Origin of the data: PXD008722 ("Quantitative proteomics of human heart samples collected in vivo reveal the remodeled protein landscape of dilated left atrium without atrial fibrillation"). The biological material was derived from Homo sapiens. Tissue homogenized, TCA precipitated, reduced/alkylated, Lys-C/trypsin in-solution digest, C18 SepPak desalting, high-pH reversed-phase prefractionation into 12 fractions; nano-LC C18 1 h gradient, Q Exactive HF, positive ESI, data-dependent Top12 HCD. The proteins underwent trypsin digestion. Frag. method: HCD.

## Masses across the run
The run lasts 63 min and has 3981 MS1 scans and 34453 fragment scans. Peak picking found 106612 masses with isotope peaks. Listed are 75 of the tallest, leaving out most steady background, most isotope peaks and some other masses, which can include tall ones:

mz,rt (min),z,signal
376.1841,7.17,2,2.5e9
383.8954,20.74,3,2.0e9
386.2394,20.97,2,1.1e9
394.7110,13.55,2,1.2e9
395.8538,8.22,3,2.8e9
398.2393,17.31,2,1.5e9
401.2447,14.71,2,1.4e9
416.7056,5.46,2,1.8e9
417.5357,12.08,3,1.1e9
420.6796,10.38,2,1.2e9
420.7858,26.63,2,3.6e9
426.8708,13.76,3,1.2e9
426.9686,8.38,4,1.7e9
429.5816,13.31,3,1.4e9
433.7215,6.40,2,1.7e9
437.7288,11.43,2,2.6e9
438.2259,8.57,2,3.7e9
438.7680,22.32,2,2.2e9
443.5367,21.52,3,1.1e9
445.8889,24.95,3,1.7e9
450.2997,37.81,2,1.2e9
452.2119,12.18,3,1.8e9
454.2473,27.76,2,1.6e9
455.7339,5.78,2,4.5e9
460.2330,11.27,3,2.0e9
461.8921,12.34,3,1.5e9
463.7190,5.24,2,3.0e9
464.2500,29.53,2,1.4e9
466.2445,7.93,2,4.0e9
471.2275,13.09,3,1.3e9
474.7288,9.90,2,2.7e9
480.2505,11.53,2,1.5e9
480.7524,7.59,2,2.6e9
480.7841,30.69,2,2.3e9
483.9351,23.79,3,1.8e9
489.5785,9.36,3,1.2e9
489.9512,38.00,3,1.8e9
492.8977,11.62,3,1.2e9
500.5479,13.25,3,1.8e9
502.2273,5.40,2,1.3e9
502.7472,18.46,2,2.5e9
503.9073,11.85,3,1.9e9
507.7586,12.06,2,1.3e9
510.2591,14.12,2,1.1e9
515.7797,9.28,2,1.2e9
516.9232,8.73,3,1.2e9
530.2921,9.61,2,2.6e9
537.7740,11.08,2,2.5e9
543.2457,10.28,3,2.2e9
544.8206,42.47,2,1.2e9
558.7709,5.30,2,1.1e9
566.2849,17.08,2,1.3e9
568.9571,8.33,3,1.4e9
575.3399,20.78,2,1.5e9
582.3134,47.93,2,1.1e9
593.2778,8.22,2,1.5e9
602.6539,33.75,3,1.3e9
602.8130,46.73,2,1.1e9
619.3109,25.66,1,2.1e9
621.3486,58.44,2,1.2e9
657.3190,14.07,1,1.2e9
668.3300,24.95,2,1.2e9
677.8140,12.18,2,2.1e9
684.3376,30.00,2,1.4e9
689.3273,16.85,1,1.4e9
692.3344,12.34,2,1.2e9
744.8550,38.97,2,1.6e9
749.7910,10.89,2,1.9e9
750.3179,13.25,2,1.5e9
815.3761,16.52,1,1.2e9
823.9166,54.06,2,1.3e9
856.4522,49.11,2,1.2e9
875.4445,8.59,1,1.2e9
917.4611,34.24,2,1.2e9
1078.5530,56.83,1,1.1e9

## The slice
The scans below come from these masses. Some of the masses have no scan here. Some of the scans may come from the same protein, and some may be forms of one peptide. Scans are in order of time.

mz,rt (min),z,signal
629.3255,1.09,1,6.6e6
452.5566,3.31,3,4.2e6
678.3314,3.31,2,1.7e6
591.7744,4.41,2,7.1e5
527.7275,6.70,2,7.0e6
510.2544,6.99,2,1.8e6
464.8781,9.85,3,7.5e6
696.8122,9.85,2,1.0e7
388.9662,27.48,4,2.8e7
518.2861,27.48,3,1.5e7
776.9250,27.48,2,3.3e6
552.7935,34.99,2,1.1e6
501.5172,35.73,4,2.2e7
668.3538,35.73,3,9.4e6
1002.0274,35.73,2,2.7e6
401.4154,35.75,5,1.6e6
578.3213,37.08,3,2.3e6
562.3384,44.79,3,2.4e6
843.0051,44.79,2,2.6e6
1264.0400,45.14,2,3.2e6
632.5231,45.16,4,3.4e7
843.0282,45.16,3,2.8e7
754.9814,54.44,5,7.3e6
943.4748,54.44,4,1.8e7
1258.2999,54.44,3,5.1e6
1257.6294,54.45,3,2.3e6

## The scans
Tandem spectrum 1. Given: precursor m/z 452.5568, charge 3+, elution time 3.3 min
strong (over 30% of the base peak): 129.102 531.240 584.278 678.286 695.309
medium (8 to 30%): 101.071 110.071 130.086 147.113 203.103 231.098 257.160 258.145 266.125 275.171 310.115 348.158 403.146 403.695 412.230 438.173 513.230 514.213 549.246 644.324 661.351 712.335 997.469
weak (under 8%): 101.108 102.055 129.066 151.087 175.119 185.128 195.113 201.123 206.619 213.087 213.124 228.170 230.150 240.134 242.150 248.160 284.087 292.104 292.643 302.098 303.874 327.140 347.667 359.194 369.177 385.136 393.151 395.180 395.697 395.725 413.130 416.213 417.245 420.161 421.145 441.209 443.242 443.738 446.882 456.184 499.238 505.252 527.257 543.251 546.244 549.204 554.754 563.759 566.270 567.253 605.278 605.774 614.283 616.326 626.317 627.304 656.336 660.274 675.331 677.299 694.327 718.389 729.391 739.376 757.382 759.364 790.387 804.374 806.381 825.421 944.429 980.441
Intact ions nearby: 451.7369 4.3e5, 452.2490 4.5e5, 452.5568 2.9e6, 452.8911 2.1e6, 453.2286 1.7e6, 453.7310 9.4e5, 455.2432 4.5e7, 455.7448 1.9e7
Identified fragments:
| m/z | ion |
|---|---|
| 147.113 | y(1) +K |
| 275.171 | y(2) +Q |
| 412.230 | y(3) +H |
| 206.619 | y(3)(2+) |
| 527.257 | y(4) +D |
| 584.278 | y(5) +G |
| 292.643 | y(5)(2+) |
| 712.335 | y(6) +Q |
| 825.421 | y(7) +L |
| 997.469 | y(9) +GD |
| 499.238 | y(9)(2+) |
| 563.759 | y(10)(2+) +E |
| 614.283 | y(11)(2+) +T |
| 230.150 | b(2) +KT |
| 359.194 | b(3) +E |
| 416.213 | b(4) +G |
| 531.240 | b(5) +D |
| 266.125 | b(5)(2+) |
| 644.324 | b(6) +L |
| 944.429 | b(9) +QGD |
| 605.278 | b(11)(2+) +HQ |
| 129.102 | y(1)-H2O |
| 130.086 | y(1)-NH3 |
| 257.160 | y(2)-H2O |
| 258.145 | y(2)-NH3 |
| 566.270 | y(5)-H2O |
| 567.253 | y(5)-NH3 |
| 694.327 | y(6)-H2O |
| 695.309 | y(6)-NH3 |
| 347.667 | y(6)-H2O(2+) |
| 348.158 | y(6)-NH3(2+) |
| 980.441 | y(9)-NH3 |
| 554.754 | y(10)-H2O(2+) |
| 605.774 | y(11)-NH3(2+) |
| 213.124 | b(2)-NH3 |
| 513.230 | b(5)-H2O |
| 514.213 | b(5)-NH3 |
| 626.317 | b(6)-H2O |
| 101.108 | a(1) |
| 616.326 | a(6) |
| 446.882 | precursor-NH3(3+) |
| 203.103 | internal-TE-CO |
| 213.087 | internal-TE-H2O |
| 231.098 | internal-TE |
| 242.150 | internal-LQ |
| 284.087 | internal-EGD-H2O |
| 302.098 | internal-EGD |
| 310.115 | internal-GDH |
| 403.146 | internal-TEGD |
| 438.173 | internal-QGDH |
| 101.071 | imm. Q |
| 102.055 | imm. E |
| 110.071 | imm. H |
Sequence: KTEGDLQGDHQK - almost certain
From: Complex I intermediate-associated protein 30, mitochondrial (NDUFAF1, Q9Y375)

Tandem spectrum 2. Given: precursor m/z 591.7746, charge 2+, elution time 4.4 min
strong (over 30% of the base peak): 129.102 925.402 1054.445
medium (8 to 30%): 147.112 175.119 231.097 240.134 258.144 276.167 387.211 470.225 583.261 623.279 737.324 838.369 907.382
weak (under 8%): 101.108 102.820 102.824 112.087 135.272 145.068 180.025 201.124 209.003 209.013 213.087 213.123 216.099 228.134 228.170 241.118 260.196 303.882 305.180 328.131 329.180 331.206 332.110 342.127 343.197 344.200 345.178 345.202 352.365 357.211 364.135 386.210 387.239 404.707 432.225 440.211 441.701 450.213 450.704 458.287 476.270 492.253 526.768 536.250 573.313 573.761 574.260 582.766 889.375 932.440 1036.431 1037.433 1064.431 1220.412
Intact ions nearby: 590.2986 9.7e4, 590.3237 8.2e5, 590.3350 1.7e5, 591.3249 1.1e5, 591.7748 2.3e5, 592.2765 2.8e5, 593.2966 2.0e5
Identified fragments:
| m/z | ion |
|---|---|
| 175.119 | y(1) +R |
| 276.167 | y(2) +T |
| 536.250 | y(4) +ME |
| 623.279 | y(5) +S |
| 737.324 | y(6) +N |
| 838.369 | y(7) +T |
| 925.402 | y(8) +S |
| 1054.445 | y(9) +E |
| 258.144 | b(2) +KE |
| 345.178 | b(3) +S |
| 907.382 | b(8) |
| 1036.431 | y(9)-H2O |
| 240.134 | b(2)-H2O |
| 241.118 | b(2)-NH3 |
| 889.375 | b(8)-H2O |
| 101.108 | a(1) |
| 582.766 | precursor-H2O(2+) |
| 583.261 | precursor-NH3(2+) |
| 213.087 | internal-ET-H2O |
| 216.099 | internal-TN |
| 231.097 | internal-ET |
| 112.087 | imm. R-NH3 |
Sequence: KESTNSMETR - almost certain
From: Prefoldin subunit 3 (VBP1, P61758)

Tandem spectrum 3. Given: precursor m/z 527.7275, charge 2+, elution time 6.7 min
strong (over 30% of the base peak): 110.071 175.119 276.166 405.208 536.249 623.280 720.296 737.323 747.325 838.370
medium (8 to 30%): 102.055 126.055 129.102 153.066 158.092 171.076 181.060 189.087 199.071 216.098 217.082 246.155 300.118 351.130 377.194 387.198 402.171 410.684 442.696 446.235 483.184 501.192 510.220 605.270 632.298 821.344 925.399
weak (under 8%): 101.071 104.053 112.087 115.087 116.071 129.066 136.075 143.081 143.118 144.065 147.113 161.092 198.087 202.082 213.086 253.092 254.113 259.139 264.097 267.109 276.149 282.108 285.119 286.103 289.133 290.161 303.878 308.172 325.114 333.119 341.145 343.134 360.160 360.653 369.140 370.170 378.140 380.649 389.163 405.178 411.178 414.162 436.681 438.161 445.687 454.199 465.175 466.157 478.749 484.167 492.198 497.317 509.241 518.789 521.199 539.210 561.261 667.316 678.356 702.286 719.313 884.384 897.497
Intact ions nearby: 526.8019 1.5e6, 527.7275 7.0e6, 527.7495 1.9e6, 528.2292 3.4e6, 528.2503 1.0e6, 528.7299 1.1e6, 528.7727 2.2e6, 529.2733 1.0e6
Relative to scan 2, this peptide measures about 128.09 Da lighter. Recurring here: that scan's y(1), y(2), y(4), y(5), y(6), y(7) and y(8). Moved by the same mass: that scan's b(3) to 217.082 (b(2) here).
Identified fragments:
| m/z | ion |
|---|---|
| 175.119 | y(1) +R |
| 276.166 | y(2) +T |
| 405.208 | y(3) +E |
| 536.249 | y(4) +M |
| 623.280 | y(5) +S |
| 737.323 | y(6) +N |
| 838.370 | y(7) +T |
| 925.399 | y(8) +S |
| 217.082 | b(2) +ES |
| 158.092 | y(1)-NH3 |
| 259.139 | y(2)-NH3 |
| 387.198 | y(3)-H2O |
| 605.270 | y(5)-H2O |
| 719.313 | y(6)-H2O |
| 720.296 | y(6)-NH3 |
| 360.160 | y(6)-H2O(2+) |
| 360.653 | y(6)-NH3(2+) |
| 821.344 | y(7)-NH3 |
| 410.684 | y(7)-H2O(2+) |
| 411.178 | y(7)-NH3(2+) |
| 454.199 | y(8)-H2O(2+) |
| 199.071 | b(2)-H2O |
| 300.118 | b(3)-H2O |
| 414.162 | b(4)-H2O |
| 501.192 | b(5)-H2O |
| 102.055 | a(1) |
| 189.087 | a(2) |
| 198.087 | internal-TN-H2O |
| 202.082 | internal-NS |
| 216.098 | internal-TN |
| 333.119 | internal-NSM |
| 104.053 | imm. M |
| 112.087 | imm. R-NH3 |
Sequence: ESTNSMETR - almost certain
From: Prefoldin subunit 3 (VBP1, P61758)

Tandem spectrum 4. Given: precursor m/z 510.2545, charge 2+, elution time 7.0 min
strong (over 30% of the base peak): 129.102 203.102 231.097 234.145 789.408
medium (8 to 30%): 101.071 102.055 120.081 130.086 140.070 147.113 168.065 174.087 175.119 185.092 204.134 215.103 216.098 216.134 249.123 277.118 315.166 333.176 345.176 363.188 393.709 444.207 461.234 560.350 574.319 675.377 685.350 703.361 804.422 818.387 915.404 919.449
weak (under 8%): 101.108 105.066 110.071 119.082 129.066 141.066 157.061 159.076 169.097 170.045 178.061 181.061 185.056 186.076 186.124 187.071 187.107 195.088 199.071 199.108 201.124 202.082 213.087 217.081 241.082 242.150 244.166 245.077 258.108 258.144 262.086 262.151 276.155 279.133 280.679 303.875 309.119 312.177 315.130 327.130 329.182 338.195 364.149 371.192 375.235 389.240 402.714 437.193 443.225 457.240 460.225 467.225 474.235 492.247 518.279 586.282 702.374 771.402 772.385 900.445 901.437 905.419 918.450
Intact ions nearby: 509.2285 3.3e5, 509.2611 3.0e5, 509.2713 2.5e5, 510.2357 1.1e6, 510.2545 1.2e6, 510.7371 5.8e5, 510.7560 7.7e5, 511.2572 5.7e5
Identified fragments:
| m/z | ion |
|---|---|
| 147.113 | y(1) +K |
| 789.408 | y(8) |
| 918.450 | y(9) +E |
| 231.097 | b(2) +TE |
| 129.102 | y(1)-H2O |
| 130.086 | y(1)-NH3 |
| 201.124 | y(2)-NH3 |
| 329.182 | y(7)-H2O(2+) |
| 771.402 | y(8)-H2O |
| 772.385 | y(8)-NH3 |
| 900.445 | y(9)-H2O |
| 213.087 | b(2)-H2O |
| 327.130 | b(3)-H2O |
| 203.102 | a(2) |
| 258.108 | internal-GEA |
| 371.192 | internal-GEAL |
| 101.108 | imm. K |
| 102.055 | imm. E |
Sequence: TENSGEALAK - more likely than not
From: Thymocyte nuclear protein 1 (THYN1, Q9P016), if the peptide is right

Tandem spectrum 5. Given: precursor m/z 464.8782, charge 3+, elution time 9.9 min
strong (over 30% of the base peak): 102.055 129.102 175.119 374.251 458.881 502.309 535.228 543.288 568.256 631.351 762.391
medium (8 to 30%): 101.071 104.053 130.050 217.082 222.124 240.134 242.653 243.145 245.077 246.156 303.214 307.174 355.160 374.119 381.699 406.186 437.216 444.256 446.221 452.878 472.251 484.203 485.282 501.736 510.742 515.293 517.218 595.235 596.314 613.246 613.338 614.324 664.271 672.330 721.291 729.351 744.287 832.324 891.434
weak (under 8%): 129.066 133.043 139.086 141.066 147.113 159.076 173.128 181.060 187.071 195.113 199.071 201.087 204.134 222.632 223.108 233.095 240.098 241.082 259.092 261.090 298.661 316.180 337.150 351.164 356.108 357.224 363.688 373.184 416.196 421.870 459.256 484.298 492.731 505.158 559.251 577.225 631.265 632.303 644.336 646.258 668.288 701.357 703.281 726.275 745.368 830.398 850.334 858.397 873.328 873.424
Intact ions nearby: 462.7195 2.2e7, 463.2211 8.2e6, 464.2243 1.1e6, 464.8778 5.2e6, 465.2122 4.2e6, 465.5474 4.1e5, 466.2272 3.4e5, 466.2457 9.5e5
Identified fragments:
| m/z | ion |
|---|---|
| 175.119 | y(1) +R |
| 246.156 | y(2) +A |
| 406.186 | y(3) +C[Carbamidomethyl] |
| 535.228 | y(4) +E |
| 664.271 | y(5) +E |
| 721.291 | y(6) +G |
| 850.334 | y(7) +E |
| 373.184 | b(3) +DRT |
| 472.251 | b(4) +V |
| 543.288 | b(5) +A |
| 672.330 | b(6) +E |
| 729.351 | b(7) +G |
| 858.397 | b(8) +E |
| 517.218 | y(4)-H2O |
| 646.258 | y(5)-H2O |
| 703.281 | y(6)-H2O |
| 832.324 | y(7)-H2O |
| 444.256 | a(4) |
| 515.293 | a(5) |
| 644.336 | a(6) |
| 701.357 | a(7) |
| 830.398 | a(8) |
| 357.224 | internal-RTV |
| 102.055 | imm. E |
| 133.043 | imm. C(cam) |
Sequence: DRTVAEGEEC[Carbamidomethyl]AR - almost certain
From: Caveolae-associated protein 4 (CAVIN4, Q5BKX8)

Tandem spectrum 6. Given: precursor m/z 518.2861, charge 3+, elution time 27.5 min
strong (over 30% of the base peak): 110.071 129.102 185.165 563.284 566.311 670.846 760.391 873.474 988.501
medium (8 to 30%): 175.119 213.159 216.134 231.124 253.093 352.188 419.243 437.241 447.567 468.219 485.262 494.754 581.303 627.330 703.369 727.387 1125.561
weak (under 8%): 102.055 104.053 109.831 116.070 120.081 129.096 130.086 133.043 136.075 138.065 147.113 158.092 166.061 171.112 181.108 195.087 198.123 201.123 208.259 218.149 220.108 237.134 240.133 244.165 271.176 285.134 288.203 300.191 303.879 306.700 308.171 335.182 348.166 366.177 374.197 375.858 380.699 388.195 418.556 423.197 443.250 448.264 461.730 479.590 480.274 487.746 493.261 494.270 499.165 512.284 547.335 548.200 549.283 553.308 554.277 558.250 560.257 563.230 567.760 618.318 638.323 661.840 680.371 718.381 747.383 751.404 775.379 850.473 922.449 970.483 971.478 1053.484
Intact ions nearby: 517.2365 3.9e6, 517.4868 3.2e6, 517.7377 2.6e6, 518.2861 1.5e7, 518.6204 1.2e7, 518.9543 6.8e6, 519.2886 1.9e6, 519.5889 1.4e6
Identified fragments:
| m/z | ion |
|---|---|
| 175.119 | y(1) +R |
| 288.203 | y(2) +L |
| 419.243 | y(3) +M |
| 566.311 | y(4) +F |
| 703.369 | y(5) +H |
| 352.188 | y(5)(2+) |
| 760.391 | y(6) +G |
| 380.699 | y(6)(2+) |
| 873.474 | y(7) +L |
| 437.241 | y(7)(2+) |
| 988.501 | y(8) +D |
| 494.754 | y(8)(2+) |
| 1125.561 | y(9) +H |
| 563.284 | y(9)(2+) |
| 627.330 | y(10)(2+) +K |
| 418.556 | y(10)(3+) |
| 670.846 | y(11)(2+) +S |
| 447.567 | y(11)(3+) |
| 727.387 | y(12)(2+) +I |
| 213.159 | b(2) +VI |
| 300.191 | b(3) +S |
| 680.371 | b(6) +KHD |
| 850.473 | b(8) +LG |
| 494.270 | b(9)(2+) +H |
| 158.092 | y(1)-NH3 |
| 271.176 | y(2)-NH3 |
| 549.283 | y(4)-NH3 |
| 970.483 | y(8)-H2O |
| 971.478 | y(8)-NH3 |
| 554.277 | y(9)-H2O(2+) |
| 661.840 | y(11)-H2O(2+) |
| 718.381 | y(12)-H2O(2+) |
| 547.335 | b(5)-H2O |
| 485.262 | b(9)-H2O(2+) |
| 185.165 | a(2) |
| 512.284 | precursor-H2O(3+) |
| 171.112 | internal-LG |
| 195.087 | internal-GH |
| 198.123 | internal-SK-H2O |
| 201.123 | internal-IS |
| 216.134 | internal-SK |
| 253.093 | internal-HD |
| 285.134 | internal-HF |
| 308.171 | internal-LGH |
| 366.177 | internal-HDL |
| 423.197 | internal-HDLG |
| 468.219 | internal-SKHD |
| 104.053 | imm. M |
| 110.071 | imm. H |
| 120.081 | imm. F |
Sequence: VISKHDLGHFMLR - almost certain
From: Flavin reductase (NADPH) (BLVRB, P30043)

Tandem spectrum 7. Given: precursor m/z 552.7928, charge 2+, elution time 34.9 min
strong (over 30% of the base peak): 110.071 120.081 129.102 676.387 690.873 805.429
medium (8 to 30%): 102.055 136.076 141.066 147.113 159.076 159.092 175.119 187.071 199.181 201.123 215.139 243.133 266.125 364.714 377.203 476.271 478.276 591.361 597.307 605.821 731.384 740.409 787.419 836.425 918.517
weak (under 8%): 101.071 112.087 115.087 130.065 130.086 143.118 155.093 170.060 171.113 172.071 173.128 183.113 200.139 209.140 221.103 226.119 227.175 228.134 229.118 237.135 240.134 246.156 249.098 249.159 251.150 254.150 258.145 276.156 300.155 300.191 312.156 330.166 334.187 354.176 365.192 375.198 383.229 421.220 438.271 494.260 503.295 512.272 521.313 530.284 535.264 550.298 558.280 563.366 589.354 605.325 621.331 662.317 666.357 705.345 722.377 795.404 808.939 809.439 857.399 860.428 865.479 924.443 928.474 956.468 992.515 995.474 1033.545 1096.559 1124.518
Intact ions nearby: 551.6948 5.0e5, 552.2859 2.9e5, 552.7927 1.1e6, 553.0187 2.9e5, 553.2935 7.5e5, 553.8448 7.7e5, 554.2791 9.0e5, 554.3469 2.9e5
Identified fragments:
| m/z | ion |
|---|---|
| 147.113 | y(1) +K |
| 276.156 | y(2) +E |
| 377.203 | y(3) +T |
| 476.271 | y(4) +V |
| 589.354 | y(5) +L |
| 676.387 | y(6) +S |
| 805.429 | y(7) +E |
| 918.517 | y(8) +I |
| 1033.545 | y(9) +D |
| 187.071 | b(2) +AD |
| 300.155 | b(3) +I |
| 129.102 | y(1)-H2O |
| 130.086 | y(1)-NH3 |
| 258.145 | y(2)-H2O |
| 787.419 | y(7)-H2O |
| 159.076 | a(2) |
| 300.191 | internal-SLV |
| 312.156 | internal-IES-H2O |
| 330.166 | internal-IES |
| 102.055 | imm. E |
Sequence: ADIESLVTEK - almost certain
From: Golgin subfamily A member 4 (GOLGA4, Q13439)

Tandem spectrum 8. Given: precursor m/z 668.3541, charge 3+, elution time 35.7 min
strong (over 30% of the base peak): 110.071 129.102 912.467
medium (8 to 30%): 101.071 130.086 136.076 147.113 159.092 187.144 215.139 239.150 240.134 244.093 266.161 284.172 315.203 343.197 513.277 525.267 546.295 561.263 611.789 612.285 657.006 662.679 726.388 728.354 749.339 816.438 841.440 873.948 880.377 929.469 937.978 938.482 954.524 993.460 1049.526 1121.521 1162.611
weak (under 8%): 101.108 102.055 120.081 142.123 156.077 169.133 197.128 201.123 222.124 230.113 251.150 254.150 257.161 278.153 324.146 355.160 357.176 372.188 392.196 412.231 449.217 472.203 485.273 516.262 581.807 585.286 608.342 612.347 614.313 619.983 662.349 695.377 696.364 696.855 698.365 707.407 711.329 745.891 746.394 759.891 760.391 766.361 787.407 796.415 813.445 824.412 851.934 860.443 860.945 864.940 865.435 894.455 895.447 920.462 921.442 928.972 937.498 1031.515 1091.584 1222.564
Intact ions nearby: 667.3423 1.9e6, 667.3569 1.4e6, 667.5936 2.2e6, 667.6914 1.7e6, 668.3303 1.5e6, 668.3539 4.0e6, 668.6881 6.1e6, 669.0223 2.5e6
Identified fragments:
| m/z | ion |
|---|---|
| 147.113 | y(1) +K |
| 284.172 | y(2) +H |
| 412.231 | y(3) +Q |
| 513.277 | y(4) +T |
| 612.347 | y(5) +V |
| 726.388 | y(6) +N |
| 912.467 | y(7) +W |
| 1049.526 | y(8) +H |
| 525.267 | y(8)(2+) |
| 1162.611 | y(9) +L |
| 581.807 | y(9)(2+) |
| 695.377 | y(11)(2+) +NI |
| 759.891 | y(12)(2+) +E |
| 816.438 | y(13)(2+) +I |
| 873.948 | y(14)(2+) +D |
| 937.978 | y(15)(2+) +Q |
| 257.161 | b(2) +KQ |
| 372.188 | b(3) +D |
| 485.273 | b(4) +I |
| 614.313 | b(5) +E |
| 728.354 | b(6) +N |
| 841.440 | b(7) +I |
| 954.524 | b(8) +L |
| 1091.584 | b(9) +H |
| 546.295 | b(9)(2+) |
| 745.891 | b(12)(2+) +WNV |
| 796.415 | b(13)(2+) +T |
| 860.443 | b(14)(2+) +Q |
| 928.972 | b(15)(2+) +H |
| 129.102 | y(1)-H2O |
| 130.086 | y(1)-NH3 |
| 266.161 | y(2)-H2O |
| 894.455 | y(7)-H2O |
| 895.447 | y(7)-NH3 |
| 1031.515 | y(8)-H2O |
| 516.262 | y(8)-H2O(2+) |
| 864.940 | y(14)-H2O(2+) |
| 865.435 | y(14)-NH3(2+) |
| 929.469 | y(15)-NH3(2+) |
| 239.150 | b(2)-H2O |
| 240.134 | b(2)-NH3 |
| 120.081 | b(2)-H2O(2+) |
| 355.160 | b(3)-NH3 |
| 711.329 | b(6)-NH3 |
| 824.412 | b(7)-NH3 |
| 937.498 | b(8)-NH3 |
| 787.407 | b(13)-H2O(2+) |
| 851.934 | b(14)-NH3(2+) |
| 920.462 | b(15)-NH3(2+) |
| 101.108 | a(1) |
| 813.445 | a(7) |
| 662.349 | precursor-H2O(3+) |
| 662.679 | precursor-NH3(3+) |
| 201.123 | internal-VT |
| 230.113 | internal-TQ |
| 244.093 | internal-QD |
| 251.150 | internal-LH |
| 324.146 | internal-HW |
| 357.176 | internal-QDI |
| 472.203 | internal-DIEN |
| 101.071 | imm. Q |
| 102.055 | imm. E |
| 110.071 | imm. H |
| 159.092 | imm. W |
| 746.394 | b(12)(2+) 13C |
| 760.391 | y(12)(2+) 13C |
| 860.945 | b(14)(2+) 13C |
| 938.482 | y(15)(2+) 13C |
Sequence: KQDIENILHWNVTQHK - almost certain
From: Cytoplasmic aconitate hydratase (ACO1, P21399)
Further peaks fit a co-eluting peptide: LTGAIMHYGNMK, 2+, precursor 668.33. Ions: b(2) 215.139, y(2) 278.153, b(4) 343.197, y(3) 392.196, y(4) 449.217, y(5) 612.285, y(6) 749.339, y(7) 880.377, y(8) 993.460, y(10) 1121.521, y(11) 1222.564

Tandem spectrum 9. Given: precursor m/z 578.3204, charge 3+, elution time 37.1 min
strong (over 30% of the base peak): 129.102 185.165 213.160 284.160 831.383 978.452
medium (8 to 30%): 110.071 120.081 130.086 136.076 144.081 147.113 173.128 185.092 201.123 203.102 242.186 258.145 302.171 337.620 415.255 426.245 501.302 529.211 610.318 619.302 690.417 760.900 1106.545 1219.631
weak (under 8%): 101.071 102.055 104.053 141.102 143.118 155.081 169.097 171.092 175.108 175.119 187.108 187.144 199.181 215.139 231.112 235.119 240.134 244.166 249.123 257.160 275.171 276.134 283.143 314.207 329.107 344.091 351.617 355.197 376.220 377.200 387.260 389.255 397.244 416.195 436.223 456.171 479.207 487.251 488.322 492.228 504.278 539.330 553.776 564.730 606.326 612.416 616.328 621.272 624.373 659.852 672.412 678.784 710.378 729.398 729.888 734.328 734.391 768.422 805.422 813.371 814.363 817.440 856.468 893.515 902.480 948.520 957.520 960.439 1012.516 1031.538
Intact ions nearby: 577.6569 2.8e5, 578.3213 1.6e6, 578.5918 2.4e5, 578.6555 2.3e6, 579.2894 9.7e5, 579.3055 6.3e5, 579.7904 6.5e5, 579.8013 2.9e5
Identified fragments:
| m/z | ion |
|---|---|
| 147.113 | y(1) +K |
| 275.171 | y(2) +Q |
| 376.220 | y(3) +T |
| 504.278 | y(4) +Q |
| 619.302 | y(5) +D |
| 734.328 | y(6) +D |
| 831.383 | y(7) +P |
| 416.195 | y(7)(2+) |
| 978.452 | y(8) +F |
| 1106.545 | y(9) +K |
| 553.776 | y(9)(2+) |
| 1219.631 | y(10) +L |
| 610.318 | y(10)(2+) |
| 659.852 | y(11)(2+) +V |
| 710.378 | y(12)(2+) +T |
| 760.900 | y(13)(2+) +T |
| 817.440 | y(14)(2+) +I |
| 213.160 | b(2) +VI |
| 314.207 | b(3) +T |
| 415.255 | b(4) +T |
| 729.888 | b(13)(2+) |
| 129.102 | y(1)-H2O |
| 130.086 | y(1)-NH3 |
| 257.160 | y(2)-H2O |
| 258.145 | y(2)-NH3 |
| 487.251 | y(4)-NH3 |
| 813.371 | y(7)-H2O |
| 814.363 | y(7)-NH3 |
| 960.439 | y(8)-H2O |
| 397.244 | b(4)-H2O |
| 185.165 | a(2) |
| 387.260 | a(4) |
| 173.128 | internal-TV-CO |
| 175.108 | internal-TT-CO |
| 185.092 | internal-TT-H2O |
| 187.144 | internal-IT-CO |
| 201.123 | internal-TV |
| 203.102 | internal-TT |
| 215.139 | internal-IT |
| 242.186 | internal-LK |
| 284.160 | internal-TTV-H2O |
| 302.171 | internal-TTV |
| 389.255 | internal-LKF |
| 456.171 | internal-PDDQ |
| 488.322 | internal-VLKF |
| 101.071 | imm. Q |
| 120.081 | imm. F |
Sequence: VITTVLKFPDDQTQK - almost certain
From: Golgin subfamily A member 4 (GOLGA4, Q13439)

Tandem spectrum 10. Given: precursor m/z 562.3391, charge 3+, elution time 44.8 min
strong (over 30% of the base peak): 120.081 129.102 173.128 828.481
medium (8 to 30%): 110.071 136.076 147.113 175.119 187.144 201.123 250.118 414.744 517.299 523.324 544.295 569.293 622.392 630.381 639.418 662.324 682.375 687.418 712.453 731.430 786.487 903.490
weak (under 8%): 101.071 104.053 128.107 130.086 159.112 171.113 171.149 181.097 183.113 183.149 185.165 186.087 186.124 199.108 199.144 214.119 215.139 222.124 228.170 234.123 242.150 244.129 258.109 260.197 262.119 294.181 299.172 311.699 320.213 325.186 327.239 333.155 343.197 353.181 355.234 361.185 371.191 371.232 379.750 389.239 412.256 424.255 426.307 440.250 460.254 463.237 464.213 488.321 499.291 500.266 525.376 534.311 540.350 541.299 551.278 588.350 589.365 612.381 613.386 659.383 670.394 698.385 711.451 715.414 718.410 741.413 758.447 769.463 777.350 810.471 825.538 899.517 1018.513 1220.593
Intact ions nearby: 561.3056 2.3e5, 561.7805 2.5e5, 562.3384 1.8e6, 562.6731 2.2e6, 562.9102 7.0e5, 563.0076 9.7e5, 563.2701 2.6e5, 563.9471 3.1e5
Identified fragments:
| m/z | ion |
|---|---|
| 147.113 | y(1) +K |
| 260.197 | y(2) +I |
| 389.239 | y(3) +E |
| 517.299 | y(4) +Q |
| 630.381 | y(5) +I |
| 731.430 | y(6) +T |
| 828.481 | y(7) +P |
| 414.744 | y(7)(2+) |
| 899.517 | y(8) +A |
| 228.170 | b(2) +VK |
| 327.239 | b(3) +V |
| 426.307 | b(4) +V |
| 525.376 | b(5) +V |
| 639.418 | b(6) +N |
| 320.213 | b(6)(2+) |
| 786.487 | b(7) +F |
| 129.102 | y(1)-H2O |
| 130.086 | y(1)-NH3 |
| 371.232 | y(3)-H2O |
| 499.291 | y(4)-H2O |
| 500.266 | y(4)-NH3 |
| 810.471 | y(7)-H2O |
| 622.392 | b(6)-NH3 |
| 311.699 | b(6)-NH3(2+) |
| 769.463 | b(7)-NH3 |
| 171.113 | internal-PT-CO |
| 171.149 | internal-VV-CO |
| 181.097 | internal-PT-H2O |
| 186.124 | internal-VN-CO |
| 187.144 | internal-TI-CO |
| 199.108 | internal-PT |
| 199.144 | internal-VV |
| 214.119 | internal-VN |
| 215.139 | internal-TI |
| 234.123 | internal-NF-CO |
| 242.150 | internal-IQ |
| 258.109 | internal-QE |
| 262.119 | internal-NF |
| 325.186 | internal-TIQ-H2O |
| 333.155 | internal-NFA |
| 343.197 | internal-TIQ |
| 353.181 | internal-IQE-H2O |
| 361.185 | internal-VNF |
| 371.191 | internal-IQE |
| 412.256 | internal-VVVN |
| 440.250 | internal-PTIQ |
| 460.254 | internal-VVNF |
| 569.293 | internal-PTIQE |
| 682.375 | internal-PTIQEI |
| 101.071 | imm. Q |
| 120.081 | imm. F |
Sequence: VKVVVNFAPTIQEIK - almost certain
From: Neuronal growth regulator 1 (NEGR1, Q7Z3B1)

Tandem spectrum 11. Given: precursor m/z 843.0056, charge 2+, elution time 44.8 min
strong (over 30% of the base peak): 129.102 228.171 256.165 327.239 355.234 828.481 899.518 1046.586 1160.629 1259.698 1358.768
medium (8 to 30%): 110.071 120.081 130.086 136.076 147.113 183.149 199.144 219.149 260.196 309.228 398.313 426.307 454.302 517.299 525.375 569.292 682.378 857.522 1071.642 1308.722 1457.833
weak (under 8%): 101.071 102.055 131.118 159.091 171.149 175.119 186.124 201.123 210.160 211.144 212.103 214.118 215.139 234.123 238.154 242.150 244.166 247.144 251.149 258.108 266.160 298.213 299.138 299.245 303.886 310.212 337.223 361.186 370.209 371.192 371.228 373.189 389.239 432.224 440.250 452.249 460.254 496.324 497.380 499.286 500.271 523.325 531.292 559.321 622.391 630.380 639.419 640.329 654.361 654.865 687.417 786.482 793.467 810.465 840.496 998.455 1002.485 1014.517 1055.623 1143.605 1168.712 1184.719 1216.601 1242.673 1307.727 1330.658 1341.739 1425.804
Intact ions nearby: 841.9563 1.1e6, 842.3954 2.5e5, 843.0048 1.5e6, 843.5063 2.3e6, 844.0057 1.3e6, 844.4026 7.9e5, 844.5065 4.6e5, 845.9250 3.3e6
Same neutral mass as scan 10, at another charge and at about the same time. Shared peaks include that scan's b(7), y(1), y(2), y(3), y(4), y(5), y(7) and y(8).
Identified fragments:
| m/z | ion |
|---|---|
| 147.113 | y(1) +K |
| 260.196 | y(2) +I |
| 389.239 | y(3) +E |
| 517.299 | y(4) +Q |
| 630.380 | y(5) +I |
| 828.481 | y(7) +PT |
| 899.518 | y(8) +A |
| 1046.586 | y(9) +F |
| 1160.629 | y(10) +N |
| 1259.698 | y(11) +V |
| 1358.768 | y(12) +V |
| 1457.833 | y(13) +V |
| 793.467 | y(14)(2+) +K |
| 228.171 | b(2) +VK |
| 327.239 | b(3) +V |
| 426.307 | b(4) +V |
| 525.375 | b(5) +V |
| 639.419 | b(6) +N |
| 786.482 | b(7) +F |
| 857.522 | b(8) +A |
| 1055.623 | b(10) +PT |
| 1168.712 | b(11) +I |
| 1425.804 | b(13) +QE |
| 129.102 | y(1)-H2O |
| 130.086 | y(1)-NH3 |
| 371.228 | y(3)-H2O |
| 499.286 | y(4)-H2O |
| 500.271 | y(4)-NH3 |
| 810.465 | y(7)-H2O |
| 1143.605 | y(10)-NH3 |
| 1242.673 | y(11)-NH3 |
| 1341.739 | y(12)-NH3 |
| 210.160 | b(2)-H2O |
| 211.144 | b(2)-NH3 |
| 309.228 | b(3)-H2O |
| 310.212 | b(3)-NH3 |
| 622.391 | b(6)-NH3 |
| 840.496 | b(8)-NH3 |
| 299.245 | a(3) |
| 398.313 | a(4) |
| 497.380 | a(5) |
| 171.149 | internal-VV-CO |
| 186.124 | internal-VN-CO |
| 199.144 | internal-VV |
| 214.118 | internal-VN |
| 215.139 | internal-TI |
| 242.150 | internal-IQ |
| 258.108 | internal-QE |
| 298.213 | internal-VVV |
| 361.186 | internal-VNF |
| 371.192 | internal-IQE |
| 432.224 | internal-VNFA |
| 440.250 | internal-PTIQ |
| 460.254 | internal-VVNF |
| 569.292 | internal-PTIQE |
| 682.378 | internal-PTIQEI |
| 101.071 | imm. Q |
| 102.055 | imm. E |
| 120.081 | imm. F |
Sequence: VKVVVNFAPTIQEIK - almost certain
From: Neuronal growth regulator 1 (NEGR1, Q7Z3B1)

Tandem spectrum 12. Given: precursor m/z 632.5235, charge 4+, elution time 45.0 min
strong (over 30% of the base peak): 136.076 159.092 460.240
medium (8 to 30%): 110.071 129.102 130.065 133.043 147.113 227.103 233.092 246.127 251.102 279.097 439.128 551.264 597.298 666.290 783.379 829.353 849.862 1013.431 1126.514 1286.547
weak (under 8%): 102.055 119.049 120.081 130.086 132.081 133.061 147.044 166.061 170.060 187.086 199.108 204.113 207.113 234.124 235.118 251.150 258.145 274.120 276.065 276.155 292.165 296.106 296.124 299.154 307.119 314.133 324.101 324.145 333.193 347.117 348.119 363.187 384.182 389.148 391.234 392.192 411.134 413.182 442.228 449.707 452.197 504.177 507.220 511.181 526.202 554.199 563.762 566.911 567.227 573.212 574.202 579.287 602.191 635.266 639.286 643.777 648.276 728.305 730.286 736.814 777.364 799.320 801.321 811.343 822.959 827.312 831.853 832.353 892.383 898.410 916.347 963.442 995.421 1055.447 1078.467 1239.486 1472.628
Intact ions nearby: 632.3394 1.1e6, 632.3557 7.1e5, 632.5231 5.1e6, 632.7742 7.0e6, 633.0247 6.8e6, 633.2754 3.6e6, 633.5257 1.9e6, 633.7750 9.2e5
Identified fragments:
| m/z | ion |
|---|---|
| 147.113 | y(1) +K |
| 276.155 | y(2) +E |
| 363.187 | y(3) +S |
| 460.240 | y(4) +P |
| 597.298 | y(5) +H |
| 299.154 | y(5)(2+) |
| 783.379 | y(6) +W |
| 392.192 | y(6)(2+) |
| 898.410 | y(7) +D |
| 449.707 | y(7)(2+) |
| 1013.431 | y(8) +D |
| 507.220 | y(8)(2+) |
| 1126.514 | y(9) +L |
| 563.762 | y(9)(2+) |
| 1286.547 | y(10) +C[Carbamidomethyl] |
| 643.777 | y(10)(2+) |
| 1472.628 | y(11) +W |
| 736.814 | y(11)(2+) |
| 849.862 | y(13)(2+) +PE |
| 566.911 | y(13)(3+) |
| 963.442 | y(15)(2+) +KV |
| 279.097 | b(2) +YD |
| 439.128 | b(3) +C[Carbamidomethyl] |
| 602.191 | b(4) +Y |
| 730.286 | b(5) +K |
| 829.353 | b(6) +V |
| 1055.447 | b(8) +PE |
| 129.102 | y(1)-H2O |
| 130.086 | y(1)-NH3 |
| 258.145 | y(2)-H2O |
| 442.228 | y(4)-H2O |
| 579.287 | y(5)-H2O |
| 995.421 | y(8)-H2O |
| 635.266 | y(10)-NH3(2+) |
| 728.305 | y(11)-NH3(2+) |
| 811.343 | b(6)-H2O |
| 251.102 | a(2) |
| 411.134 | a(3) |
| 199.108 | internal-PE-CO |
| 227.103 | internal-PE |
| 235.118 | internal-HP |
| 246.127 | internal-C[Carbamidomethyl]L-CO |
| 274.120 | internal-C[Carbamidomethyl]L |
| 276.065 | internal-DC[Carbamidomethyl] |
| 292.165 | internal-YK |
| 296.106 | internal-C[Carbamidomethyl]Y-CO |
| 296.124 | internal-PSE-H2O |
| 314.133 | internal-PSE |
| 324.101 | internal-C[Carbamidomethyl]Y |
| 324.145 | internal-WH |
| 347.117 | internal-WC[Carbamidomethyl] |
| 389.148 | internal-C[Carbamidomethyl]LD |
| 391.234 | internal-YKV |
| 413.182 | internal-PEW |
| 452.197 | internal-C[Carbamidomethyl]YK |
| 504.177 | internal-C[Carbamidomethyl]LDD |
| 551.264 | internal-C[Carbamidomethyl]YKV |
| 554.199 | internal-DDWH |
| 573.212 | internal-PEWC[Carbamidomethyl] |
| 801.321 | internal-PEWC[Carbamidomethyl]LD |
| 102.055 | imm. E |
| 110.071 | imm. H |
| 133.043 | imm. C(cam) |
| 136.076 | imm. Y |
| 159.092 | imm. W |
Sequence: YDC[Carbamidomethyl]YKVPEWC[Carbamidomethyl]LDDWHPSEK - almost certain
From: NADH dehydrogenase [ubiquinone] 1 beta subcomplex subunit 9 (NDUFB9, Q9Y6M9)

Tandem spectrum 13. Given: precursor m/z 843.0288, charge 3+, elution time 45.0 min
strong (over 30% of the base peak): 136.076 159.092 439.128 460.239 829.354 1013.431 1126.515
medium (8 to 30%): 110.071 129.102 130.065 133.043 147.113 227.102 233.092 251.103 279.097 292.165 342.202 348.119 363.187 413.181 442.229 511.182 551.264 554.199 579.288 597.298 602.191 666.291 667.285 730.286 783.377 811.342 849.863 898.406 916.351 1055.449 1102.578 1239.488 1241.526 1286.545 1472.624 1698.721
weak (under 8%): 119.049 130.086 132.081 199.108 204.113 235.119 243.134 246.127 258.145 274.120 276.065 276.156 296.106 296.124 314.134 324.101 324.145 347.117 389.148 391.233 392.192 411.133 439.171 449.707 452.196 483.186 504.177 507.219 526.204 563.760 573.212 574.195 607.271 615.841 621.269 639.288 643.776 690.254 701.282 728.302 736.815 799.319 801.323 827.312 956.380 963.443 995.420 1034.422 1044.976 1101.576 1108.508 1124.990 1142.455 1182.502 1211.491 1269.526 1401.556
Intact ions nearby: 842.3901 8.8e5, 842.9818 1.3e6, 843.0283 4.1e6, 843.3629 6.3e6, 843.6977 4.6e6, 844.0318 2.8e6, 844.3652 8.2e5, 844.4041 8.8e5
Same neutral mass as scan 12, in a different charge state and at about the same time. Shared peaks include that scan's y(9), y(9)(2+), y(10), y(10)(2+), y(11), y(11)(2+), y(13)(2+) and y(15)(2+).
Identified fragments:
| m/z | ion |
|---|---|
| 147.113 | y(1) +K |
| 276.156 | y(2) +E |
| 363.187 | y(3) +S |
| 460.239 | y(4) +P |
| 597.298 | y(5) +H |
| 783.377 | y(6) +W |
| 392.192 | y(6)(2+) |
| 898.406 | y(7) +D |
| 449.707 | y(7)(2+) |
| 1013.431 | y(8) +D |
| 507.219 | y(8)(2+) |
| 1126.515 | y(9) +L |
| 563.760 | y(9)(2+) |
| 1286.545 | y(10) +C[Carbamidomethyl] |
| 643.776 | y(10)(2+) |
| 1472.624 | y(11) +W |
| 736.815 | y(11)(2+) |
| 1698.721 | y(13) +PE |
| 849.863 | y(13)(2+) |
| 963.443 | y(15)(2+) +KV |
| 1044.976 | y(16)(2+) +Y |
| 1124.990 | y(17)(2+) +C[Carbamidomethyl] |
| 1182.502 | y(18)(2+) +D |
| 279.097 | b(2) +YD |
| 439.128 | b(3) +C[Carbamidomethyl] |
| 602.191 | b(4) +Y |
| 730.286 | b(5) +K |
| 829.354 | b(6) +V |
| 1055.449 | b(8) +PE |
| 1241.526 | b(9) +W |
| 621.269 | b(9)(2+) |
| 1401.556 | b(10) +C[Carbamidomethyl] |
| 701.282 | b(10)(2+) |
| 1034.422 | b(15)(2+) |
| 129.102 | y(1)-H2O |
| 130.086 | y(1)-NH3 |
| 258.145 | y(2)-H2O |
| 442.229 | y(4)-H2O |
| 579.288 | y(5)-H2O |
| 995.420 | y(8)-H2O |
| 1108.508 | y(9)-H2O |
| 1269.526 | y(10)-NH3 |
| 728.302 | y(11)-NH3(2+) |
| 811.342 | b(6)-H2O |
| 251.103 | a(2) |
| 411.133 | a(3) |
| 574.195 | a(4) |
| 199.108 | internal-PE-CO |
| 227.102 | internal-PE |
| 235.119 | internal-HP |
| 246.127 | internal-C[Carbamidomethyl]L-CO |
| 274.120 | internal-C[Carbamidomethyl]L |
| 276.065 | internal-DC[Carbamidomethyl] |
| 292.165 | internal-YK |
| 296.106 | internal-C[Carbamidomethyl]Y-CO |
| 296.124 | internal-PSE-H2O |
| 314.134 | internal-PSE |
| 324.101 | internal-C[Carbamidomethyl]Y |
| 324.145 | internal-WH |
| 347.117 | internal-WC[Carbamidomethyl] |
| 389.148 | internal-C[Carbamidomethyl]LD |
| 391.233 | internal-YKV |
| 413.181 | internal-PEW |
| 439.171 | internal-DWH |
| 452.196 | internal-C[Carbamidomethyl]YK |
| 504.177 | internal-C[Carbamidomethyl]LDD |
| 551.264 | internal-C[Carbamidomethyl]YKV |
| 554.199 | internal-DDWH |
| 573.212 | internal-PEWC[Carbamidomethyl] |
| 801.323 | internal-PEWC[Carbamidomethyl]LD |
| 110.071 | imm. H |
| 133.043 | imm. C(cam) |
| 136.076 | imm. Y |
| 159.092 | imm. W |
Sequence: YDC[Carbamidomethyl]YKVPEWC[Carbamidomethyl]LDDWHPSEK - almost certain
From: NADH dehydrogenase [ubiquinone] 1 beta subcomplex subunit 9 (NDUFB9, Q9Y6M9)

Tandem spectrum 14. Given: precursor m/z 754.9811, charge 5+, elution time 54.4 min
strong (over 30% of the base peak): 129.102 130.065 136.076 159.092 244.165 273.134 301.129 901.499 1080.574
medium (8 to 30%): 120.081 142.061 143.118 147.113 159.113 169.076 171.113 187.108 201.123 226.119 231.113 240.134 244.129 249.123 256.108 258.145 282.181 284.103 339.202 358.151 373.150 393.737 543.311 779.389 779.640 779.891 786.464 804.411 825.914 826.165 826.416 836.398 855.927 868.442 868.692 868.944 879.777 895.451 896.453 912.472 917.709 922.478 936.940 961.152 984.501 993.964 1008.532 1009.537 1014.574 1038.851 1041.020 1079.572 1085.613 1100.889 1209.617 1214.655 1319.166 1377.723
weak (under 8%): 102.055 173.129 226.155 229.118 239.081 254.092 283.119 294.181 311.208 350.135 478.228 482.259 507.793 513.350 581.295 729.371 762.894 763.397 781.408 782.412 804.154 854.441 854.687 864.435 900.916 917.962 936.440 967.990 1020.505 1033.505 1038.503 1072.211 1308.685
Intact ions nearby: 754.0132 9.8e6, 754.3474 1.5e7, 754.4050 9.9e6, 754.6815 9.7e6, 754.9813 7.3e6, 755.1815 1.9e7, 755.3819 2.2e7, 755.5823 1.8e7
Identified fragments:
| m/z | ion |
|---|---|
| 147.113 | y(1) +K |
| 244.165 | y(2) +P |
| 513.350 | y(4) +RI |
| 786.464 | y(6) +C[Carbamidomethyl]L |
| 393.737 | y(6)(2+) |
| 901.499 | y(7) +D |
| 1014.574 | y(8) +L |
| 507.793 | y(8)(2+) |
| 1085.613 | y(9) +A |
| 543.311 | y(9)(2+) |
| 1214.655 | y(10) +E |
| 1377.723 | y(11) +Y |
| 762.894 | y(12)(2+) +F |
| 855.927 | y(14)(2+) +GE |
| 912.472 | y(15)(2+) +L |
| 1041.020 | y(17)(2+) +EQ |
| 804.411 | y(20)(3+) +TTK |
| 1319.166 | y(22)(2+) +PE |
| 879.777 | y(22)(3+) |
| 922.478 | y(23)(3+) +K |
| 984.501 | y(25)(3+) +AD |
| 1038.851 | y(26)(3+) +Y |
| 1100.889 | y(28)(3+) +SV |
| 301.129 | b(2) +NW |
| 358.151 | b(3) +G |
| 129.102 | y(1)-H2O |
| 226.155 | y(2)-H2O |
| 967.990 | y(16)-NH3(2+) |
| 283.119 | b(2)-H2O |
| 284.103 | b(2)-NH3 |
| 273.134 | a(2) |
| 143.118 | internal-GL-CO |
| 159.113 | internal-SV-CO |
| 171.113 | internal-GL |
| 173.129 | internal-LS-CO |
| 187.108 | internal-SV |
| 201.123 | internal-LS |
| 229.118 | internal-LD |
| 240.134 | internal-KE-H2O |
| 244.129 | internal-DK |
| 258.145 | internal-KE |
| 350.135 | internal-YAD |
| 478.228 | internal-YADK |
| 102.055 | imm. E |
| 120.081 | imm. F |
| 136.076 | imm. Y |
| 159.092 | imm. W |
| 763.397 | y(12)(2+) 13C |
Sequence: NWGLSVYADKPETTKEQLGEFYEALDC[Carbamidomethyl]LRIPK - almost certain
From: Alpha-1-acid glycoprotein 1 (ORM1, P02763)

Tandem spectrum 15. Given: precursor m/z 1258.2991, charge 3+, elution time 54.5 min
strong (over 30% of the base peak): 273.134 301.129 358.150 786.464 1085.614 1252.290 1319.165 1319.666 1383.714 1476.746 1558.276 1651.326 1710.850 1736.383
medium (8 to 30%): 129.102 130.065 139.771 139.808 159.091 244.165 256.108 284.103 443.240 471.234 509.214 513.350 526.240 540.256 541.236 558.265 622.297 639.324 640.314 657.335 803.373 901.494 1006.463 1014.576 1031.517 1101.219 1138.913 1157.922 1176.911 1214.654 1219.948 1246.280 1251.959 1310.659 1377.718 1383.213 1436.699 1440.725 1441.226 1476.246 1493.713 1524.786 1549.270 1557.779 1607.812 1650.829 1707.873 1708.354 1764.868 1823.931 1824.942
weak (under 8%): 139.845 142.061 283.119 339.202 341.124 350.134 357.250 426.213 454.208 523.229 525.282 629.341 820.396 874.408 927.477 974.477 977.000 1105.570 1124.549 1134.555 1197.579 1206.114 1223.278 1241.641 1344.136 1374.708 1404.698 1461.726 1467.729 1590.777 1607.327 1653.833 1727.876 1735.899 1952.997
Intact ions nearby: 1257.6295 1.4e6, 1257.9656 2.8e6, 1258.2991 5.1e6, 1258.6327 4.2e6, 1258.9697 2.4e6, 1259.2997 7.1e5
Identified fragments:
| m/z | ion |
|---|---|
| 244.165 | y(2) +PK |
| 357.250 | y(3) +I |
| 513.350 | y(4) +R |
| 786.464 | y(6) +C[Carbamidomethyl]L |
| 901.494 | y(7) +D |
| 1014.576 | y(8) +L |
| 1085.614 | y(9) +A |
| 1214.654 | y(10) +E |
| 1377.718 | y(11) +Y |
| 1524.786 | y(12) +F |
| 1653.833 | y(13) +E |
| 1710.850 | y(14) +G |
| 1823.931 | y(15) +L |
| 1206.114 | y(20)(2+) |
| 1319.165 | y(22)(2+) +PE |
| 1383.213 | y(23)(2+) +K |
| 1440.725 | y(24)(2+) +D |
| 1476.246 | y(25)(2+) +A |
| 1557.779 | y(26)(2+) +Y |
| 1650.829 | y(28)(2+) +SV |
| 301.129 | b(2) +NW |
| 358.150 | b(3) +G |
| 471.234 | b(4) +L |
| 558.265 | b(5) +S |
| 657.335 | b(6) +V |
| 820.396 | b(7) +Y |
| 1006.463 | b(9) +AD |
| 1134.555 | b(10) +K |
| 974.477 | b(17)(2+) |
| 1197.579 | b(21)(2+) |
| 129.102 | y(1)-H2O |
| 1310.659 | y(22)-NH3(2+) |
| 1374.708 | y(23)-NH3(2+) |
| 1467.729 | y(25)-NH3(2+) |
| 1549.270 | y(26)-NH3(2+) |
| 283.119 | b(2)-H2O |
| 284.103 | b(2)-NH3 |
| 341.124 | b(3)-NH3 |
| 454.208 | b(4)-NH3 |
| 540.256 | b(5)-H2O |
| 541.236 | b(5)-NH3 |
| 639.324 | b(6)-H2O |
| 640.314 | b(6)-NH3 |
| 803.373 | b(7)-NH3 |
| 874.408 | b(8)-NH3 |
| 273.134 | a(2) |
| 443.240 | a(4) |
| 629.341 | a(6) |
| 1251.959 | precursor-NH3(3+) |
| 350.134 | internal-YAD |
| 159.091 | imm. W |
| 1252.290 | precursor-NH3(3+) 13C |
| 1319.666 | y(22)(2+) 13C |
| 1383.714 | y(23)(2+) 13C |
| 1441.226 | y(24)(2+) 13C |
| 1476.746 | y(25)(2+) 13C |
| 1558.276 | y(26)(2+) 13C |
| 1651.326 | y(28)(2+) 13C |
| 1824.942 | y(15) 13C |
Sequence: NWGLSVYADKPETTKEQLGEFYEALDC[Carbamidomethyl]LRIPK via the M+2 peak - almost certain
From: Alpha-1-acid glycoprotein 1 (ORM1, P02763)

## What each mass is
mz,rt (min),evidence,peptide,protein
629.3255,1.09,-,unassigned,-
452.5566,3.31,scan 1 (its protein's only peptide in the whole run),KTEGDLQGDHQK,NDUFAF1 (rests on one peptide)
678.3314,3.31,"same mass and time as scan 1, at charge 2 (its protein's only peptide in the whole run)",KTEGDLQGDHQK,NDUFAF1 (rests on one peptide)
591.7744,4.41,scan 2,KESTNSMETR,VBP1
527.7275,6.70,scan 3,ESTNSMETR,VBP1
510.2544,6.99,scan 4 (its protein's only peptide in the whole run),TENSGEALAK (uncertain),"THYN1, if the peptide is right (rests on one peptide)"
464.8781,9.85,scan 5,DRTVAEGEEC[Carbamidomethyl]AR,CAVIN4
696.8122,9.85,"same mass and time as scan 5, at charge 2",DRTVAEGEEC[Carbamidomethyl]AR,CAVIN4
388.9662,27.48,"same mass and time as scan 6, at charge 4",VISKHDLGHFMLR,BLVRB
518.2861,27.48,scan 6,VISKHDLGHFMLR,BLVRB
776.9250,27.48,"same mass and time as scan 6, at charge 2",VISKHDLGHFMLR,BLVRB
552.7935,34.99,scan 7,ADIESLVTEK,GOLGA4
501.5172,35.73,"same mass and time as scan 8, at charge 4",KQDIENILHWNVTQHK,ACO1
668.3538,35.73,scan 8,KQDIENILHWNVTQHK,ACO1
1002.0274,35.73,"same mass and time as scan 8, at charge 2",KQDIENILHWNVTQHK,ACO1
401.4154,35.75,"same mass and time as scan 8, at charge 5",KQDIENILHWNVTQHK,ACO1
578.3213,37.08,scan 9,VITTVLKFPDDQTQK,GOLGA4
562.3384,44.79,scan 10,VKVVVNFAPTIQEIK,NEGR1
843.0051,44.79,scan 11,VKVVVNFAPTIQEIK,NEGR1
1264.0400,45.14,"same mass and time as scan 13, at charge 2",YDC[Carbamidomethyl]YKVPEWC[Carbamidomethyl]LDDWHPSEK,NDUFB9
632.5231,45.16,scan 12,YDC[Carbamidomethyl]YKVPEWC[Carbamidomethyl]LDDWHPSEK,NDUFB9
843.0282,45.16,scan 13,YDC[Carbamidomethyl]YKVPEWC[Carbamidomethyl]LDDWHPSEK,NDUFB9
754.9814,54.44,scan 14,NWGLSVYADKPETTKEQLGEFYEALDC[Carbamidomethyl]LRIPK,ORM1
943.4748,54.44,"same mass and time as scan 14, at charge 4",NWGLSVYADKPETTKEQLGEFYEALDC[Carbamidomethyl]LRIPK,ORM1
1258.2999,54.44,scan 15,NWGLSVYADKPETTKEQLGEFYEALDC[Carbamidomethyl]LRIPK via the M+2 peak,ORM1
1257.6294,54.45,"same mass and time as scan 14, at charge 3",NWGLSVYADKPETTKEQLGEFYEALDC[Carbamidomethyl]LRIPK,ORM1

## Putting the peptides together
- Scans 2 and 3: 2 peptides of Prefoldin subunit 3 (VBP1, P61758). These scans cover residues 95-104 of its 197 residues.
- Scans 7 and 9: 2 peptides of Golgin subfamily A member 4 (GOLGA4, Q13439). These scans cover residues 1311-1320 and 2197-2211 of its 2230 residues.